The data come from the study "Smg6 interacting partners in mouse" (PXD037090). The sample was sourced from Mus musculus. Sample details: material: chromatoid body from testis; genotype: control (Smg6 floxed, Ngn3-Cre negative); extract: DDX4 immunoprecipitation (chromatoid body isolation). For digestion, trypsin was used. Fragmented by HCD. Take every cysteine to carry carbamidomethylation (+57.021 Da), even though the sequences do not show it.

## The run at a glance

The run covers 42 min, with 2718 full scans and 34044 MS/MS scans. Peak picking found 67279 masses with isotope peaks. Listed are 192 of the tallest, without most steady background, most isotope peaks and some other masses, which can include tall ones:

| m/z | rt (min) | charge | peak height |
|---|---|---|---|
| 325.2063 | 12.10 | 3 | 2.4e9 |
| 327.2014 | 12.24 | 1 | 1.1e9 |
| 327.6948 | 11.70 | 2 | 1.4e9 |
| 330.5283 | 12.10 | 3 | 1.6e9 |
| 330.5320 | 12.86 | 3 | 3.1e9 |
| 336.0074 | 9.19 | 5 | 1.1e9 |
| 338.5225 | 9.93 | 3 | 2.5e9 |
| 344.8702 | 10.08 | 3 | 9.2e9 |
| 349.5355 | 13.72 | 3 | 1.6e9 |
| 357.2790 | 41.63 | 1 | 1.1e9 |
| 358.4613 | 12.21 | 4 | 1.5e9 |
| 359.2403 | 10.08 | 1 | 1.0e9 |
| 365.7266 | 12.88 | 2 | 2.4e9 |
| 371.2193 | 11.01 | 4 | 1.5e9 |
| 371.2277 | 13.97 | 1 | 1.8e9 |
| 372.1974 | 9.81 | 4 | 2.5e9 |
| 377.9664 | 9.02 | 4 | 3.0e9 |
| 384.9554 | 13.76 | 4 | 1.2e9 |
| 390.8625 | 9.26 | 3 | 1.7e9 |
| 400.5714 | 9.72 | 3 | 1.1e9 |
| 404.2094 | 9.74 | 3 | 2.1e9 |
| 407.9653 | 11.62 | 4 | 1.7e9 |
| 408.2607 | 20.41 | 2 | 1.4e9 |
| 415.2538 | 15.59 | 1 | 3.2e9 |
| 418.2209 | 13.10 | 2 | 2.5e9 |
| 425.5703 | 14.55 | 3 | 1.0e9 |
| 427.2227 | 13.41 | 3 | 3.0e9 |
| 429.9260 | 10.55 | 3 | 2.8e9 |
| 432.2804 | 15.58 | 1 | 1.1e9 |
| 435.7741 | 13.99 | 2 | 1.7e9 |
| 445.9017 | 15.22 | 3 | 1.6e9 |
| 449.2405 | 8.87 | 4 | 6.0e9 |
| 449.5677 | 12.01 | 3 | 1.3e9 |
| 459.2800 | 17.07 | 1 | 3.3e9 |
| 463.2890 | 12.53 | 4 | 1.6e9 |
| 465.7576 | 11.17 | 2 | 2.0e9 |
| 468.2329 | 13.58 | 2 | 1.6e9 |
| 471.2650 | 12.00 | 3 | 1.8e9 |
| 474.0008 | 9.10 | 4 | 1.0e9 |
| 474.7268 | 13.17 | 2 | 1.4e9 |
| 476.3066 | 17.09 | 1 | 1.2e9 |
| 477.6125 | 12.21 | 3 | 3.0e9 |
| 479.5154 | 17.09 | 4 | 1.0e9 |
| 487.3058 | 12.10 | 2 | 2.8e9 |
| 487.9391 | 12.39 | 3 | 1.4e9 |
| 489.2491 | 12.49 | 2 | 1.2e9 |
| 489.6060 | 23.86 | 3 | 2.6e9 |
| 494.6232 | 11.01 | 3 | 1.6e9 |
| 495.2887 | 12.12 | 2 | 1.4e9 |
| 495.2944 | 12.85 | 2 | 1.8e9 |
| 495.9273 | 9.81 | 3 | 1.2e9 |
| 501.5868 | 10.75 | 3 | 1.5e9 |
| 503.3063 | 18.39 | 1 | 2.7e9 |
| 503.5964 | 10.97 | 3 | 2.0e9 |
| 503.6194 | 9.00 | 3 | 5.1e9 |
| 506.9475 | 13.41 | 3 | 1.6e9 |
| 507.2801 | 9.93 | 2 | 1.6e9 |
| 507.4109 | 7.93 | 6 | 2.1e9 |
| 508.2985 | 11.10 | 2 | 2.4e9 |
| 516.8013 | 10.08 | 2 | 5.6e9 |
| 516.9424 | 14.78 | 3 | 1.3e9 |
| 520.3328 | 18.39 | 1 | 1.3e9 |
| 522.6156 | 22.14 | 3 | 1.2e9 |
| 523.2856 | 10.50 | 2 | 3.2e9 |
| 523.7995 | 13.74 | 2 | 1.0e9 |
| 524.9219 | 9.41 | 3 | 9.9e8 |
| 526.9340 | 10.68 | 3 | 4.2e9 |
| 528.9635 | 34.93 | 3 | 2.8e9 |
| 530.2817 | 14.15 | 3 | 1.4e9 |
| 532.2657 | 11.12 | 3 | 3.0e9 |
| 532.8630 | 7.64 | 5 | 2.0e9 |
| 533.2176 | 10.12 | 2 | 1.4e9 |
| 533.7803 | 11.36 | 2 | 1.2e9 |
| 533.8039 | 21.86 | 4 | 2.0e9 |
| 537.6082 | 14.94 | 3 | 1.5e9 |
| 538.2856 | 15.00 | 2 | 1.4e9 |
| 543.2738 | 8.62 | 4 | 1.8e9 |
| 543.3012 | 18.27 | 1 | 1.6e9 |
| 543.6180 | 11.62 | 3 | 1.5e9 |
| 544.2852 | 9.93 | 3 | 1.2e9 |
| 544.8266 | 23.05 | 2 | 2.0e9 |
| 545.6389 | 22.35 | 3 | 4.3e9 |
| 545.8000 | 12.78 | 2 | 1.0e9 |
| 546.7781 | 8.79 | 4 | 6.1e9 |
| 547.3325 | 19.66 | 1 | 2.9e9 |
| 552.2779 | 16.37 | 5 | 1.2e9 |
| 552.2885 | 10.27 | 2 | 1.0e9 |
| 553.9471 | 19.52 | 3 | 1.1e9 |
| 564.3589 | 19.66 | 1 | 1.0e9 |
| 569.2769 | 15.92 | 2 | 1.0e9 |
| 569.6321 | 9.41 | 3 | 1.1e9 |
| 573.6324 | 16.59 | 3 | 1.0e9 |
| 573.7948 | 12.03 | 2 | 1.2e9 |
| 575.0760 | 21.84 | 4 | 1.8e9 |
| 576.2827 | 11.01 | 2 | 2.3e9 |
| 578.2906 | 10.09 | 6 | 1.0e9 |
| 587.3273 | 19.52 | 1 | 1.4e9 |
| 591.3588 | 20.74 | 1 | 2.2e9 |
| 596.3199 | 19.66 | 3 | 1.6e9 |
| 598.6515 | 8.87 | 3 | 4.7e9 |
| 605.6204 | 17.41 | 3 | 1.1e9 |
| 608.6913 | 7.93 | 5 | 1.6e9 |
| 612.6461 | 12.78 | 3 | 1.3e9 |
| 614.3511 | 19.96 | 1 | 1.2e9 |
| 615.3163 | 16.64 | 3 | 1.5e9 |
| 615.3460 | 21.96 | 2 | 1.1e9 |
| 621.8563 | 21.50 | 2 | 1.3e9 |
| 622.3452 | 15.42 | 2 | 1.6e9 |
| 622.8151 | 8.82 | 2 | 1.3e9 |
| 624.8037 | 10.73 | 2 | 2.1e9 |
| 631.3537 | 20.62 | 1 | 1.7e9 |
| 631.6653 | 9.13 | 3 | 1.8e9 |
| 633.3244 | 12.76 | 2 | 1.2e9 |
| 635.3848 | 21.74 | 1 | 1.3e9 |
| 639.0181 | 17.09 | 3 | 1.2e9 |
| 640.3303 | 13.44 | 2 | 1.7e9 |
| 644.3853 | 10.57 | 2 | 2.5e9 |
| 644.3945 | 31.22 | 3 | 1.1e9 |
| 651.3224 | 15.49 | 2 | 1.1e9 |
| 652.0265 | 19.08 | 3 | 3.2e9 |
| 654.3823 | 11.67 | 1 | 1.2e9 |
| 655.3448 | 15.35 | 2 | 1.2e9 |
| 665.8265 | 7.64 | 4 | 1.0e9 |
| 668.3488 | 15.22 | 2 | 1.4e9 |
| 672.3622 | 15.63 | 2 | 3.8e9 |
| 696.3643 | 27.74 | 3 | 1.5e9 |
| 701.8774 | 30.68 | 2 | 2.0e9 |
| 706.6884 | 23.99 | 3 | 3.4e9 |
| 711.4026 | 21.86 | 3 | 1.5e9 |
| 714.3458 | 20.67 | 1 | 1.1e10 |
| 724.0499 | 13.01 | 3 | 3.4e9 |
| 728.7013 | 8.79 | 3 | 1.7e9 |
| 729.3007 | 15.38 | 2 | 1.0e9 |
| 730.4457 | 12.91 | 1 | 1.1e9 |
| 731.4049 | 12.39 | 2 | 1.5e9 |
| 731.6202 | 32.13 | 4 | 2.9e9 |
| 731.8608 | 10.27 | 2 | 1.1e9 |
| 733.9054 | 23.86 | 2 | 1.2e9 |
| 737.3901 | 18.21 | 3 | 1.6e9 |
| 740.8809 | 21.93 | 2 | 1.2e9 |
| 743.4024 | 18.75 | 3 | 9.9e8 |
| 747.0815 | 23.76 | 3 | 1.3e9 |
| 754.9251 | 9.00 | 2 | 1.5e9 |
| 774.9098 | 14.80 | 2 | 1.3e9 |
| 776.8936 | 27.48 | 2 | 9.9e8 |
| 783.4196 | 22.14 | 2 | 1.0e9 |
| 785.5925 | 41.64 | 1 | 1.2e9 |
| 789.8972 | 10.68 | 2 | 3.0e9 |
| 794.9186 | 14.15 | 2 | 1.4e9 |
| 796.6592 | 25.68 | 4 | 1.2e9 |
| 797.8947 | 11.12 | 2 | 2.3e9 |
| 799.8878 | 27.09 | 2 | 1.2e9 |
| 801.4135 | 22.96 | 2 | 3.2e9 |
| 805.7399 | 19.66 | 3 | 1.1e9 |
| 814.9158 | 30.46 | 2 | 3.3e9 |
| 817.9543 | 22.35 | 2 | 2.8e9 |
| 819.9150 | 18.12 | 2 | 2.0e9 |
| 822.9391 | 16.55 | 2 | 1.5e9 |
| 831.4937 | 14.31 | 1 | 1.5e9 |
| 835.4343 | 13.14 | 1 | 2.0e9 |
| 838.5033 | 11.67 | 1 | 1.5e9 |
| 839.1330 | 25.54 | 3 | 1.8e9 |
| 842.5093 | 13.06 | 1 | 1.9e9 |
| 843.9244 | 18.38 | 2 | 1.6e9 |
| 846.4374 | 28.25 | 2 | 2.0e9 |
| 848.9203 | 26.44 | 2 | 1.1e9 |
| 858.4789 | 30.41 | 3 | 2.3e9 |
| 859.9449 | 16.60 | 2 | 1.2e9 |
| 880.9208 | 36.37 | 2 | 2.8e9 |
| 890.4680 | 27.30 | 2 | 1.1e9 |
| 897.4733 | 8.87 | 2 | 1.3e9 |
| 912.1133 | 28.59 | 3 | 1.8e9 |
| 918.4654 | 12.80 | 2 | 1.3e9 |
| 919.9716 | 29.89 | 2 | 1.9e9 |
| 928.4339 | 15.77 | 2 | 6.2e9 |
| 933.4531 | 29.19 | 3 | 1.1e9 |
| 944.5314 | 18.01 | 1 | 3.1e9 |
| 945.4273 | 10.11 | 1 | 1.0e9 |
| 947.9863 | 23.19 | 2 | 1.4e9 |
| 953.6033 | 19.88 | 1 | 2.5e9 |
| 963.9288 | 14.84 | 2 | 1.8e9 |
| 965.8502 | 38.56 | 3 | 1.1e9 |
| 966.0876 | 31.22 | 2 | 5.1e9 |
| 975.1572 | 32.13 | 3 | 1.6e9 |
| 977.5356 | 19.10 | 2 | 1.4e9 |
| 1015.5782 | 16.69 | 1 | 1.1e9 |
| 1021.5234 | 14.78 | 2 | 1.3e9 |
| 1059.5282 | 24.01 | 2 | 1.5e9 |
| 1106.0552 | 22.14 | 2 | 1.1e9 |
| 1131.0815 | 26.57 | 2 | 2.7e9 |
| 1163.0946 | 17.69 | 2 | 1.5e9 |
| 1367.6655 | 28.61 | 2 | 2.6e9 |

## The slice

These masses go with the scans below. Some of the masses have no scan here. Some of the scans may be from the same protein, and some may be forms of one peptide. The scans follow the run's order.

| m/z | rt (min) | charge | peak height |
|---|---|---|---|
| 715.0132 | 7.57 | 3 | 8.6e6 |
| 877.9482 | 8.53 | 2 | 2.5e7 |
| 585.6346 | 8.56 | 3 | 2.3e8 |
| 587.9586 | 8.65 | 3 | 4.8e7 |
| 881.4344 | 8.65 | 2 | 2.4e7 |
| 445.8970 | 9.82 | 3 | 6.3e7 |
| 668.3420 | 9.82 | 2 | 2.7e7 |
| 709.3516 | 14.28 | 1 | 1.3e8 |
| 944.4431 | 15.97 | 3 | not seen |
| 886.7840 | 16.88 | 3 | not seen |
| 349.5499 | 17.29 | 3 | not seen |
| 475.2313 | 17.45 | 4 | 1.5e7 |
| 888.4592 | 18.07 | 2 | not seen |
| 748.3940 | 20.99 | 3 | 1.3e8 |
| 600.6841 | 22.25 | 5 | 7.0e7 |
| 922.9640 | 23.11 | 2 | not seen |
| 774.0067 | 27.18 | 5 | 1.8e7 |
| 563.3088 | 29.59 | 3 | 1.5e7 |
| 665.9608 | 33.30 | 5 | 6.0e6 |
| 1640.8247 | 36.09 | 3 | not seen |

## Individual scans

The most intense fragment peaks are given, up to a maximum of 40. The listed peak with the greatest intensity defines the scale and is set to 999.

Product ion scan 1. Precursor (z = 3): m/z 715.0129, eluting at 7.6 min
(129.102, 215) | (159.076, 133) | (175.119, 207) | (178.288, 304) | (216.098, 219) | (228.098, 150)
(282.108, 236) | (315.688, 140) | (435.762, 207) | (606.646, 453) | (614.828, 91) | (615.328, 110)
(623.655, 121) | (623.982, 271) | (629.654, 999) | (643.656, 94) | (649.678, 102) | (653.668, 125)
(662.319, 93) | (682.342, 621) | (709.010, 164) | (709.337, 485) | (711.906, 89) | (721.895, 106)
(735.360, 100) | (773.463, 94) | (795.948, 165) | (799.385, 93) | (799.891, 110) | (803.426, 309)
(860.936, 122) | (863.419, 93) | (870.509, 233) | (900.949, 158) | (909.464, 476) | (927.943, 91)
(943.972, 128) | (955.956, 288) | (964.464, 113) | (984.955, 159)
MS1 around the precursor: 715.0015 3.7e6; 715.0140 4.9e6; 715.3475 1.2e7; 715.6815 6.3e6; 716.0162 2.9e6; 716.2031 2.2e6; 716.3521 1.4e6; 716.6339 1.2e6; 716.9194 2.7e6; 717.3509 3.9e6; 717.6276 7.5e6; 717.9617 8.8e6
Marked peaks:
- 175.119: y1
- 315.688: y5(2+)
- 614.828: y10(2+)
- 964.464: y16(2+)
- 216.098: b2
- 984.955: b17(2+)
- 735.360: y12-17(2+)
- 799.385: y13-17(2+)
- 863.419: y14-17(2+)
- 955.956: y16-17(2+)
- 709.010: prec-18(3+)
- 709.337: prec-17(3+)
- 615.328: y10(2+) M+1
- 799.891: y13-17(2+) M+1
ID: SQGQQQEERGQQEREVAR
Posterior probability: 60%

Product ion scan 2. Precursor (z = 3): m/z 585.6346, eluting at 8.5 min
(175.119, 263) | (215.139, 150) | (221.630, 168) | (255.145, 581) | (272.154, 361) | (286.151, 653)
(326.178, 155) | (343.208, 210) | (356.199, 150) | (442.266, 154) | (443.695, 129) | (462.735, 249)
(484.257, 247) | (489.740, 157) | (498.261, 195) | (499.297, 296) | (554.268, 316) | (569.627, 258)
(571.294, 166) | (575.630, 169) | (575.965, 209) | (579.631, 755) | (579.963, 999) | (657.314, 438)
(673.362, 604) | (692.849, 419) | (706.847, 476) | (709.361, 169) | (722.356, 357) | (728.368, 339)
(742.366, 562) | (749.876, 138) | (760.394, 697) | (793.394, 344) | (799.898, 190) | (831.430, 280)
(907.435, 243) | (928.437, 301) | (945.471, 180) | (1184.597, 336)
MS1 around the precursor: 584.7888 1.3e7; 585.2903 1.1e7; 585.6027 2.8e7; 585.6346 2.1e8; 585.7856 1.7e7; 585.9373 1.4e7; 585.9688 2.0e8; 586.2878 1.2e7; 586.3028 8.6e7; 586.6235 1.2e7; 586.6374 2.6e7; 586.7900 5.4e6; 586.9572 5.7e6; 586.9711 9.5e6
Marked peaks:
- 175.119: y1
- 343.208: y3
- 499.297: y5
- 673.362: y7
- 760.394: y8
- 831.430: y9
- 945.471: y10
- 1184.597: y13
- 286.151: b2
- 221.630: b3(2+)
- 571.294: b4
- 462.735: b8(2+)
- 657.314: b13(2+)
- 706.847: b14(2+)
- 742.366: b15(2+)
- 255.145: y2-17
- 326.178: y3-17
- 554.268: b4-17
- 722.356: b6-17
- 793.394: b7-17
- 907.435: b8-17
- 489.740: b9-17(2+)
- 579.631: prec-18(3+)
- 579.963: prec-17(3+)
ID: (+42.01)-SRREPAANASSSGVAPR
Posterior probability: 99%

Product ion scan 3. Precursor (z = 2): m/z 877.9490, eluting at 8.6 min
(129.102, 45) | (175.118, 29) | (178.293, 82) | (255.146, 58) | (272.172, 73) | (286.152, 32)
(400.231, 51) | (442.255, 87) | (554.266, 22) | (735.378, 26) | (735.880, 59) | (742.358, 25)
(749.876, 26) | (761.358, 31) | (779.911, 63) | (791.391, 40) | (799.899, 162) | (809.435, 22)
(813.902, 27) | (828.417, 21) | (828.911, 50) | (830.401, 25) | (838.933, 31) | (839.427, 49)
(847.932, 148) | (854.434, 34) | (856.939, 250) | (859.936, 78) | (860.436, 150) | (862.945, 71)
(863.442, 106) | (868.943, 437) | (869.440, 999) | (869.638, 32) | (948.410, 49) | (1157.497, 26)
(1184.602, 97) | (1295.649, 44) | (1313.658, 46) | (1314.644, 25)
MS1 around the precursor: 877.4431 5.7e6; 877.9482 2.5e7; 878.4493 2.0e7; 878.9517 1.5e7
Same neutral mass as scan 2, in a different charge state and at about the same time. Recurring here: scan 2's b2, b15(2+), y1 and y13.
Marked peaks:
- 175.118: y1
- 272.172: y2
- 1184.602: y13
- 1313.658: y14
- 735.378: y15(2+)
- 286.152: b2
- 442.255: b3
- 742.358: b15(2+)
- 255.146: y2-17
- 1295.649: y14-18
- 554.266: b4-17
- 868.943: prec-18(2+)
- 869.440: prec-17(2+)
ID: (+42.01)-SRREPAANASSSGVAPR
Posterior probability: 90%

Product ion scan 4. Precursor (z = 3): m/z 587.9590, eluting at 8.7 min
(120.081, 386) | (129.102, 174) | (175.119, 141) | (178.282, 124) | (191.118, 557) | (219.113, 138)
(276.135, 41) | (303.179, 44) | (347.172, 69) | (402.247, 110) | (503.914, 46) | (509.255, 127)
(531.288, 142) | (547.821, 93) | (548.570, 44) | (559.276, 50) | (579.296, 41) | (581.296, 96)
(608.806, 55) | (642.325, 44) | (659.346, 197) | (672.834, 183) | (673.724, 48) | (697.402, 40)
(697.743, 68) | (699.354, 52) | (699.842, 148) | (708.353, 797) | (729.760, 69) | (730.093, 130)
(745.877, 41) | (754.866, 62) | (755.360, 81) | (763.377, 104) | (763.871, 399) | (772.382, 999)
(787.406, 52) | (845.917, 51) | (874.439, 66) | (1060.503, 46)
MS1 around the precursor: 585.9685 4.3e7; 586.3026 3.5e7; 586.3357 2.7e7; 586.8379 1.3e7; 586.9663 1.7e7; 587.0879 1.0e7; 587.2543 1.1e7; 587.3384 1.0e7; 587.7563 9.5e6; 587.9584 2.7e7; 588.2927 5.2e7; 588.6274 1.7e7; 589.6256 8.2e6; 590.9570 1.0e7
Marked peaks:
- 175.119: y1
- 303.179: y2
- 402.247: y3
- 531.288: y4
- 659.346: y5
- 787.406: y6
- 874.439: y7
- 1060.503: y9
- 608.806: y10(2+)
- 672.834: y11(2+)
- 708.353: y12(2+)
- 772.382: y13(2+)
- 845.917: y14(2+)
- 219.113: b2
- 347.172: b3
- 642.325: y5-17
- 699.354: y12-18(2+)
- 699.842: y12-17(2+)
- 763.377: y13-18(2+)
- 763.871: y13-17(2+)
- 191.118: a2
- 276.135: internal-FQ
- 120.081: imm. F
ID: AFQAQRGESQQEVQR
Posterior probability: 99%

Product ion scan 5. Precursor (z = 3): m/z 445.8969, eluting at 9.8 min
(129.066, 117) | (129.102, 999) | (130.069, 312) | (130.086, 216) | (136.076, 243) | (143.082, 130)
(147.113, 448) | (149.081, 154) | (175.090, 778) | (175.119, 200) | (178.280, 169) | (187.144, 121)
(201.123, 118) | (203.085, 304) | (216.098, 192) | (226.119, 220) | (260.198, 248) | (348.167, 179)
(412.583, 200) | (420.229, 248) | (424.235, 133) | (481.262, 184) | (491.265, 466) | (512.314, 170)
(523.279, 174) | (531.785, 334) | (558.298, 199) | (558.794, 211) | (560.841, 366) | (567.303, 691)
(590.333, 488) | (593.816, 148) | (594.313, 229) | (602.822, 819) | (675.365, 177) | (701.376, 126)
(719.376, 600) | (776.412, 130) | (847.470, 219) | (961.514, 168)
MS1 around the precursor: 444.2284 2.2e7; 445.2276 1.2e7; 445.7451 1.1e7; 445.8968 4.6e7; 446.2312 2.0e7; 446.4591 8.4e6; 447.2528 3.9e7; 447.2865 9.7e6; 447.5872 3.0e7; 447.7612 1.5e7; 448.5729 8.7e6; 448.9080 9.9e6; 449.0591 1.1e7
Marked peaks:
- 147.113: y1
- 260.198: y2
- 420.229: y3
- 491.265: y4
- 590.333: y5
- 719.376: y6
- 847.470: y7
- 424.235: y7(2+)
- 961.514: y8
- 481.262: y8(2+)
- 531.785: y9(2+)
- 567.303: y10(2+)
- 602.822: y11(2+)
- 203.085: b2
- 129.102: y1-18
- 130.086: y1-17
- 558.298: y10-18(2+)
- 558.794: y10-17(2+)
- 593.816: y11-18(2+)
- 594.313: y11-17(2+)
- 175.090: a2
- 143.082: internal-AA
- 216.098: internal-TN
ID: MAATNKEVACLK
Posterior probability: 99%

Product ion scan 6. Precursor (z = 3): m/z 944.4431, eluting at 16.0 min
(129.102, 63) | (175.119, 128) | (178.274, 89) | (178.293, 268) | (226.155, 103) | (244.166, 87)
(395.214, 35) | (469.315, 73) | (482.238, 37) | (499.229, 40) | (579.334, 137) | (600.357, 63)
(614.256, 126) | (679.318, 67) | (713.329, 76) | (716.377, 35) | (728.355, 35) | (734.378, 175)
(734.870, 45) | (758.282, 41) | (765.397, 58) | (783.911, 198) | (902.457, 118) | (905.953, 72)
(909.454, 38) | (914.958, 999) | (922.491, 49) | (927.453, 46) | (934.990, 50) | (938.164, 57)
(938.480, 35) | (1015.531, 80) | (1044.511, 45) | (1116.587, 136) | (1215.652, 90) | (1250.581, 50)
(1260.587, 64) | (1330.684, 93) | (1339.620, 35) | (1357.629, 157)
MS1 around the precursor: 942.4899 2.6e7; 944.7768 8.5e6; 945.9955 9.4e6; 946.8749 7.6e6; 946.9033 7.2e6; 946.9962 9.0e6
Marked peaks:
- 244.166: y2
- 469.315: y4
- 600.357: y5
- 1044.511: y9
- 1260.587: y11
- 1357.629: y12
- 679.318: y12(2+)
- 129.102: y1-18
- 226.155: y2-18
- 1339.620: y12-18
- 1250.581: y22-17(2+)
ID: QADSETKEIITEEPSEEEADMPKPK
Posterior probability: 90%

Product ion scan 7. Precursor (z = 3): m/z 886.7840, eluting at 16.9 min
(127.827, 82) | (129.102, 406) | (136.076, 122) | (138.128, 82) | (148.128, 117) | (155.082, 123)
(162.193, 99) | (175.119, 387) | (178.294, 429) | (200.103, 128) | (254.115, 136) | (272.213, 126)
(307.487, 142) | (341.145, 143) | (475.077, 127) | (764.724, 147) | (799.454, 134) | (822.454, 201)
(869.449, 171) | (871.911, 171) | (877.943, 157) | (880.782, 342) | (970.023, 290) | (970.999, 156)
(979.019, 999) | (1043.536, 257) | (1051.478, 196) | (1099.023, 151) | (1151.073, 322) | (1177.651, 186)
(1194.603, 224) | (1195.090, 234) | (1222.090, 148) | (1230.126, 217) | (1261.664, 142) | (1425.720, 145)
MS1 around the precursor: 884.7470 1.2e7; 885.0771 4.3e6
Marked peaks:
- 175.119: y1
- 822.454: y14(2+)
- 979.019: y17(2+)
- 1043.536: y18(2+)
- 1151.073: y20(2+)
- 1194.603: y21(2+)
- 1230.126: y22(2+)
- 200.103: b2
- 970.023: y17-18(2+)
- 254.115: b3-17
- 341.145: b4-17
- 880.782: prec-18(3+)
ID: QAASSQEPSELEELRGKNESLTVR
Posterior probability: 90%

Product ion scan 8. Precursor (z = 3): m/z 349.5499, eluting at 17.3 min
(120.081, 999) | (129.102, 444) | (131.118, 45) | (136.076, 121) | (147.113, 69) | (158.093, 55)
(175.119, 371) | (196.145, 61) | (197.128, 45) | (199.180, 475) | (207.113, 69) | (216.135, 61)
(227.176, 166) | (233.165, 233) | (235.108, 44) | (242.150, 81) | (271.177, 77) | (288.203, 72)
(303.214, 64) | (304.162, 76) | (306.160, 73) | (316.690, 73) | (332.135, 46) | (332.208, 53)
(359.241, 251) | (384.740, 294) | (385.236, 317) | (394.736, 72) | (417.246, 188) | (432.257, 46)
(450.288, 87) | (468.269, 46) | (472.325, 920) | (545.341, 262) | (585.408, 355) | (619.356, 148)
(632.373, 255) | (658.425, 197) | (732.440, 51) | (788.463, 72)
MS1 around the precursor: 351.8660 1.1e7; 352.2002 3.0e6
Marked peaks:
- 175.119: y1
- 304.162: y2
- 417.246: y3
- 545.341: y4
- 658.425: y5
- 450.288: y7(2+)
- 158.093: y1-17
- 384.740: y6-18(2+)
- 385.236: y6-17(2+)
- 233.165: a2
- 242.150: internal-IQ
- 120.081: imm. F
ID: FIQLKLER
Posterior probability: 99%

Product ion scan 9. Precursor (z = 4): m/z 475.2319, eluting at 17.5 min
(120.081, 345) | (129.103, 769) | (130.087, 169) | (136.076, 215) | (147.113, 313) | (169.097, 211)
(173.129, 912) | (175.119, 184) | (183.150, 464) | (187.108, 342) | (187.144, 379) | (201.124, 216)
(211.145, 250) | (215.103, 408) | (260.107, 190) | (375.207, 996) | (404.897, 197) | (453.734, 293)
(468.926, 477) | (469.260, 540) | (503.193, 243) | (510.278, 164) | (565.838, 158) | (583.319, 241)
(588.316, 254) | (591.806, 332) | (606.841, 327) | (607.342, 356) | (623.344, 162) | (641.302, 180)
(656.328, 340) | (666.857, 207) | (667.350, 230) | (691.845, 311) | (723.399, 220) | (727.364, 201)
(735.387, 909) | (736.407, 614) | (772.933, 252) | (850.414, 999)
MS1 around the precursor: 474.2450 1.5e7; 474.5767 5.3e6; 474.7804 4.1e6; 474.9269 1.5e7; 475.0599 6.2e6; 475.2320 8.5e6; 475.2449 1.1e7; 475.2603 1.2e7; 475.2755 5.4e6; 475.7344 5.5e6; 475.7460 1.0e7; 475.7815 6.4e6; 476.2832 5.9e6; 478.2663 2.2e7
Marked peaks:
- 175.119: y1
- 641.302: y5
- 453.734: y7(2+)
- 510.278: y8(2+)
- 591.806: y9(2+)
- 656.328: y10(2+)
- 691.845: y11(2+)
- 727.364: y12(2+)
- 201.124: b2
- 173.129: a2
- 136.076: imm. Y
ID: SLEDAAEYIHKAEHER
Posterior probability: 99%
Looks chimeric with: VDFNVPMK (2+, m/z 475.25): y1 147.113, b2 215.103, y3 375.207, y5 588.316, y6 735.387, y7 850.414

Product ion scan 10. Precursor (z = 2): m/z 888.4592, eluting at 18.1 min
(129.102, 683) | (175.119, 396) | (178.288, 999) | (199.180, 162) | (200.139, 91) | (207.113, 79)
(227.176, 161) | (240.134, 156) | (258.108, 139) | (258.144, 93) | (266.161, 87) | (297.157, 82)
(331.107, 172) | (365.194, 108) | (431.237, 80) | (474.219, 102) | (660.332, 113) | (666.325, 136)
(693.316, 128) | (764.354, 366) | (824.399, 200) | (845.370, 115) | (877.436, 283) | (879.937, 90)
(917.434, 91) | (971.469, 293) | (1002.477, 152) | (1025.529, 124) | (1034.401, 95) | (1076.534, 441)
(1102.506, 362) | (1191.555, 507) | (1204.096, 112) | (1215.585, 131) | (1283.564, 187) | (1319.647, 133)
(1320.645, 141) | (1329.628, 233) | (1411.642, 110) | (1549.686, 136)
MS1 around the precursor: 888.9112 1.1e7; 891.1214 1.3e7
Marked peaks:
- 175.119: y1
- 431.237: y3
- 693.316: y5
- 764.354: y6
- 877.436: y7
- 1076.534: y9
- 1191.555: y10
- 1319.647: y11
- 660.332: y11(2+)
- 227.176: b2
- 199.180: a2
- 474.219: internal-TEKD
- 1320.645: y11 M+1
ID: LLTEKDAQIAMMQQR
Posterior probability: 99%
Looks chimeric with: SCTVNIMFGTPQEHR (2+, m/z 888.91): y7 824.399, y8 971.469, y9 1102.506, y11 1329.628

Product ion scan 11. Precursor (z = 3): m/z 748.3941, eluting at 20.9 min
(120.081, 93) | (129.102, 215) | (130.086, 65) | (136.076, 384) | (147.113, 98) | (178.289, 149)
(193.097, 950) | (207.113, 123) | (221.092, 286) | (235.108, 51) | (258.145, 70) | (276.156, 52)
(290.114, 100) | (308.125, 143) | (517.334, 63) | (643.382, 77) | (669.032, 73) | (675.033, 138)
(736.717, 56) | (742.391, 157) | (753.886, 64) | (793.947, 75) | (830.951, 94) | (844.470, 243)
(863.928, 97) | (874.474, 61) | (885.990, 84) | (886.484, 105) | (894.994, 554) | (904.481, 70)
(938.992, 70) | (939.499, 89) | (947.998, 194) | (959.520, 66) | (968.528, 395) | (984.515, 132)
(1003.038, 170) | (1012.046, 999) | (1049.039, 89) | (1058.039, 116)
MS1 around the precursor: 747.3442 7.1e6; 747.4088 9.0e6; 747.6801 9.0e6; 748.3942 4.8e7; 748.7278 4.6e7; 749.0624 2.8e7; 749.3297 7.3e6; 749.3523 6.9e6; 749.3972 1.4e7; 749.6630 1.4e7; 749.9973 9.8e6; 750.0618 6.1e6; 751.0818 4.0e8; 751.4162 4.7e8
Marked peaks: none made
ID: none found

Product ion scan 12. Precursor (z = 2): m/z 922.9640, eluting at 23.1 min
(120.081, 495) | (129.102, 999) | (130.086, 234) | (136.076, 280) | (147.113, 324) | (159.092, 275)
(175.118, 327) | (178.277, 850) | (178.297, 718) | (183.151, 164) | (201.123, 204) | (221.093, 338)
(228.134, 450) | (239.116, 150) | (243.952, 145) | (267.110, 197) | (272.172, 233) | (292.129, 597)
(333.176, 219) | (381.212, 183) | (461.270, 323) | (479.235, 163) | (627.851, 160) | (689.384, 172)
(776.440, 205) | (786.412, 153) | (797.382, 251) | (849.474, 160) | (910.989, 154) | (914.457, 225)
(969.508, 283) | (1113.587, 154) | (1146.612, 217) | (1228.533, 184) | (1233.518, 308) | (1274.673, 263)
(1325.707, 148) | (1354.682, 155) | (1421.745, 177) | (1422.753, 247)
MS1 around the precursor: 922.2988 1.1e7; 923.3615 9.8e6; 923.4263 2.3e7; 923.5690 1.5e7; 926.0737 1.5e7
Marked peaks:
- 147.113: y1
- 333.176: y3
- 461.270: y4
- 776.440: y7
- 1146.612: y10
- 1274.673: y11
- 1421.745: y12
- 221.093: b2
- 292.129: b3
- 129.102: y1-18
- 130.086: y1-17
- 120.081: imm. F
- 136.076: imm. Y
- 1422.753: y12 M+1
ID: YGAMFQEQLMALKGEK picked at isotope +1
Posterior probability: 99%

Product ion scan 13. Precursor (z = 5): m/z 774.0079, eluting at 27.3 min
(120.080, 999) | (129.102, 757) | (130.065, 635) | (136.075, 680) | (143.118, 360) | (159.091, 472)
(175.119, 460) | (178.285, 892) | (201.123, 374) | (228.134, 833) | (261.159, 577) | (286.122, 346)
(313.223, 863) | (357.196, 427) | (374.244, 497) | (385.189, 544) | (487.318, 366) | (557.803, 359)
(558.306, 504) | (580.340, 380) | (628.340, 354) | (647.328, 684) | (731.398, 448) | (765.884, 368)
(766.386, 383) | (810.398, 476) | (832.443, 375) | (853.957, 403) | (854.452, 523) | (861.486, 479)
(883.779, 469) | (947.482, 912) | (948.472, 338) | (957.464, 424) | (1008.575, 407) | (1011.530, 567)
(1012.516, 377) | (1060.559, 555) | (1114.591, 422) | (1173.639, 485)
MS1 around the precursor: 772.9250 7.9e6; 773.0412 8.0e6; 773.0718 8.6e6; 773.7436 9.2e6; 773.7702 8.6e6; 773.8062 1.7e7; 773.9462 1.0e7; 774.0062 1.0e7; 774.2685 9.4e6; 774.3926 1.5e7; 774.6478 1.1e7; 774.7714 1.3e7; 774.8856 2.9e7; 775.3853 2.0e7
Marked peaks:
- 175.119: y1
- 1114.591: y10
- 557.803: y10(2+)
- 765.884: y14(2+)
- 853.957: b15(2+)
- 1011.530: b18(2+)
- 558.306: y10(2+) M+1
- 766.386: y14(2+) M+1
- 854.452: b15(2+) M+1
ID: SREPQVKPQLDLSIDSLDLSLEEGTPCSVASKLPR picked at isotope +1
Posterior probability: 50%

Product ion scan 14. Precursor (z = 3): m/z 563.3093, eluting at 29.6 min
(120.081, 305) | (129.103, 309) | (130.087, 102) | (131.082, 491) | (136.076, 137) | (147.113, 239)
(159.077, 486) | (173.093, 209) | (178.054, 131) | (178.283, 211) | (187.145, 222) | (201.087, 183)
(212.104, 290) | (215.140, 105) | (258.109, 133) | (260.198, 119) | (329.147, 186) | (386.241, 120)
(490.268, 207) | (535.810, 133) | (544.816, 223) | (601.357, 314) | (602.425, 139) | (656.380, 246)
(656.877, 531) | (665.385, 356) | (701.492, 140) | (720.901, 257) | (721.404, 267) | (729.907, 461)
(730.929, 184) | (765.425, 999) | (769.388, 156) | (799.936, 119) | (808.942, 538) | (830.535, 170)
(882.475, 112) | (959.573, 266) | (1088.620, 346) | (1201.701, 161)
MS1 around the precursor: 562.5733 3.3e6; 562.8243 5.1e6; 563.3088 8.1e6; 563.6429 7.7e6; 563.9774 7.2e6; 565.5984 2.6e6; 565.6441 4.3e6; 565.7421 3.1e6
Marked peaks:
- 147.113: y1
- 260.198: y2
- 187.145: y3(2+)
- 602.425: y5
- 701.492: y6
- 830.535: y7
- 959.573: y8
- 1088.620: y9
- 544.816: y9(2+)
- 1201.701: y10
- 601.357: y10(2+)
- 665.385: y11(2+)
- 729.907: y12(2+)
- 765.425: y13(2+)
- 808.942: y14(2+)
- 159.077: b2
- 129.103: y1-18
- 130.087: y1-17
- 535.810: y9-18(2+)
- 656.380: y11-18(2+)
- 656.877: y11-17(2+)
- 720.901: y12-18(2+)
- 799.936: y14-18(2+)
- 212.104: b3-18
- 131.082: a2
- 173.093: internal-AE-28
- 201.087: internal-AE
- 258.109: internal-EQ
- 329.147: internal-AEQ
- 721.404: y12-18(2+) M+1
ID: ASAEQIEEEVTKLLK
Posterior probability: 99%

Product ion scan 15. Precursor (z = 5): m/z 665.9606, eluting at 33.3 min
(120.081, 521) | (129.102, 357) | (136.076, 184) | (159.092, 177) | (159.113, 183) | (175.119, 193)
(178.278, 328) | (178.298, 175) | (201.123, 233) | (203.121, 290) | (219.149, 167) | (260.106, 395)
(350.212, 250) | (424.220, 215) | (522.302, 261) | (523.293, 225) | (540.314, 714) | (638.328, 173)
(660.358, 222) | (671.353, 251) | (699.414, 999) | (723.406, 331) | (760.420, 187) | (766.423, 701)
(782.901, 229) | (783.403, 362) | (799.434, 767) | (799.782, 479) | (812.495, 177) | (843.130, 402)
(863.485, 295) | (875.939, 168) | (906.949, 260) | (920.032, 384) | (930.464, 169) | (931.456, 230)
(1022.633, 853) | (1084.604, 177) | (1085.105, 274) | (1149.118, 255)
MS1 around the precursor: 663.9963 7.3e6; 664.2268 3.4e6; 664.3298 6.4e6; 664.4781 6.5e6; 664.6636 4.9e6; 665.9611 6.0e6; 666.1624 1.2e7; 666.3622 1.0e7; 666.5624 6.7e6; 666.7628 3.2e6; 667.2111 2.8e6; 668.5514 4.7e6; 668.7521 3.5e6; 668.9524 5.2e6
Marked peaks:
- 175.119: y1
- 699.414: y6
- 350.212: y6(2+)
- 812.495: y7
- 1022.633: y9
- 863.485: y15(2+)
- 920.032: y16(2+)
- 1084.604: y19(2+)
- 723.406: y19(3+)
- 1149.118: y20(2+)
- 766.423: y20(3+)
- 799.434: y21(3+)
- 843.130: y22(3+)
- 540.314: b6
- 671.353: b7
- 930.464: b9
- 424.220: b5-17
- 522.302: b6-18
- 523.293: b6-17
- 260.106: internal-MQ
- 1085.105: y19(2+) M+1
ID: QAALGVMQMVEDTLIEHAHTKPLLPSQLVR
Posterior probability: 90%

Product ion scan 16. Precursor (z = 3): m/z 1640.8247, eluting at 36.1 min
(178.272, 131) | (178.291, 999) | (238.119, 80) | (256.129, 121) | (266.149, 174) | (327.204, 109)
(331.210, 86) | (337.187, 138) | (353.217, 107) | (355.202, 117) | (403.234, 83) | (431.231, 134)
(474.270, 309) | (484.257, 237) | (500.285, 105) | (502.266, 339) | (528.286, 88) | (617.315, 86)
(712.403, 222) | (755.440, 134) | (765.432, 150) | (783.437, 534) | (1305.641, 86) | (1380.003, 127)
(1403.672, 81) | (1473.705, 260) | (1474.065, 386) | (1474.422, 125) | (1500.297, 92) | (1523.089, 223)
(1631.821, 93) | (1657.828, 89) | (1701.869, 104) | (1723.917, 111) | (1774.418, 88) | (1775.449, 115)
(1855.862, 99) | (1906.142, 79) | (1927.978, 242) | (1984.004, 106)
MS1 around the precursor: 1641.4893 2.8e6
Marked peaks: none made
ID: unknown

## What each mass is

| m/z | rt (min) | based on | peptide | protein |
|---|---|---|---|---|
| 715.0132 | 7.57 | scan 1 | SQGQQQEERGQQEREVAR (uncertain) | Numa1, if the peptide is right |
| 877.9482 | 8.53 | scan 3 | (+42.01)-SRREPAANASSSGVAPR | Ddx43 |
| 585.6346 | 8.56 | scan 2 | (+42.01)-SRREPAANASSSGVAPR | Ddx43 |
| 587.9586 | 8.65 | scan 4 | AFQAQRGESQQEVQR | Numa1 |
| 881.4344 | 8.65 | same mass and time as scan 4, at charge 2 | AFQAQRGESQQEVQR | Numa1 |
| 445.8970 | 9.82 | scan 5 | MAATNKEVACLK | Numa1 |
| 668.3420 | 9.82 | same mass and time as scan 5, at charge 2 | MAATNKEVACLK | Numa1 |
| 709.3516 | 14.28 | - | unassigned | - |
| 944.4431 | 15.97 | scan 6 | QADSETKEIITEEPSEEEADMPKPK | Ddx21 |
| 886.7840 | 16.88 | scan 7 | QAASSQEPSELEELRGKNESLTVR | Numa1 |
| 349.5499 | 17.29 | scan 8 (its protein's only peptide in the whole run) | FIQLKLER | Pum1 (rests on one peptide) |
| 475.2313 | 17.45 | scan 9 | SLEDAAEYIHKAEHER | Rai14 |
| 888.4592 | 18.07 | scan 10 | LLTEKDAQIAMMQQR | Numa1 |
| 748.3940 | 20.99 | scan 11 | unassigned | - |
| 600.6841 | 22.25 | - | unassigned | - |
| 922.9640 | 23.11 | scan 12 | YGAMFQEQLMALKGEK picked at isotope +1 | Numa1 |
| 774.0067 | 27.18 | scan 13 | SREPQVKPQLDLSIDSLDLSLEEGTPCSVASKLPR picked at isotope +1 (uncertain) | Numa1, if the peptide is right |
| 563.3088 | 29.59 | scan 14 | ASAEQIEEEVTKLLK | Hars1 |
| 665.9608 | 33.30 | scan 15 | QAALGVMQMVEDTLIEHAHTKPLLPSQLVR | Ide |
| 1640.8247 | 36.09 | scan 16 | unassigned | - |

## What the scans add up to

- Scans 4, 5, 7, 10 and 12: 5 peptides of Nuclear mitotic apparatus protein 1 (Numa1, E9Q7G0). These scans cover residues 241-255, 266-289, 821-836, 896-907 and 1556-1570 of its 2094 residues. Scans 1 and 13 may belong here too.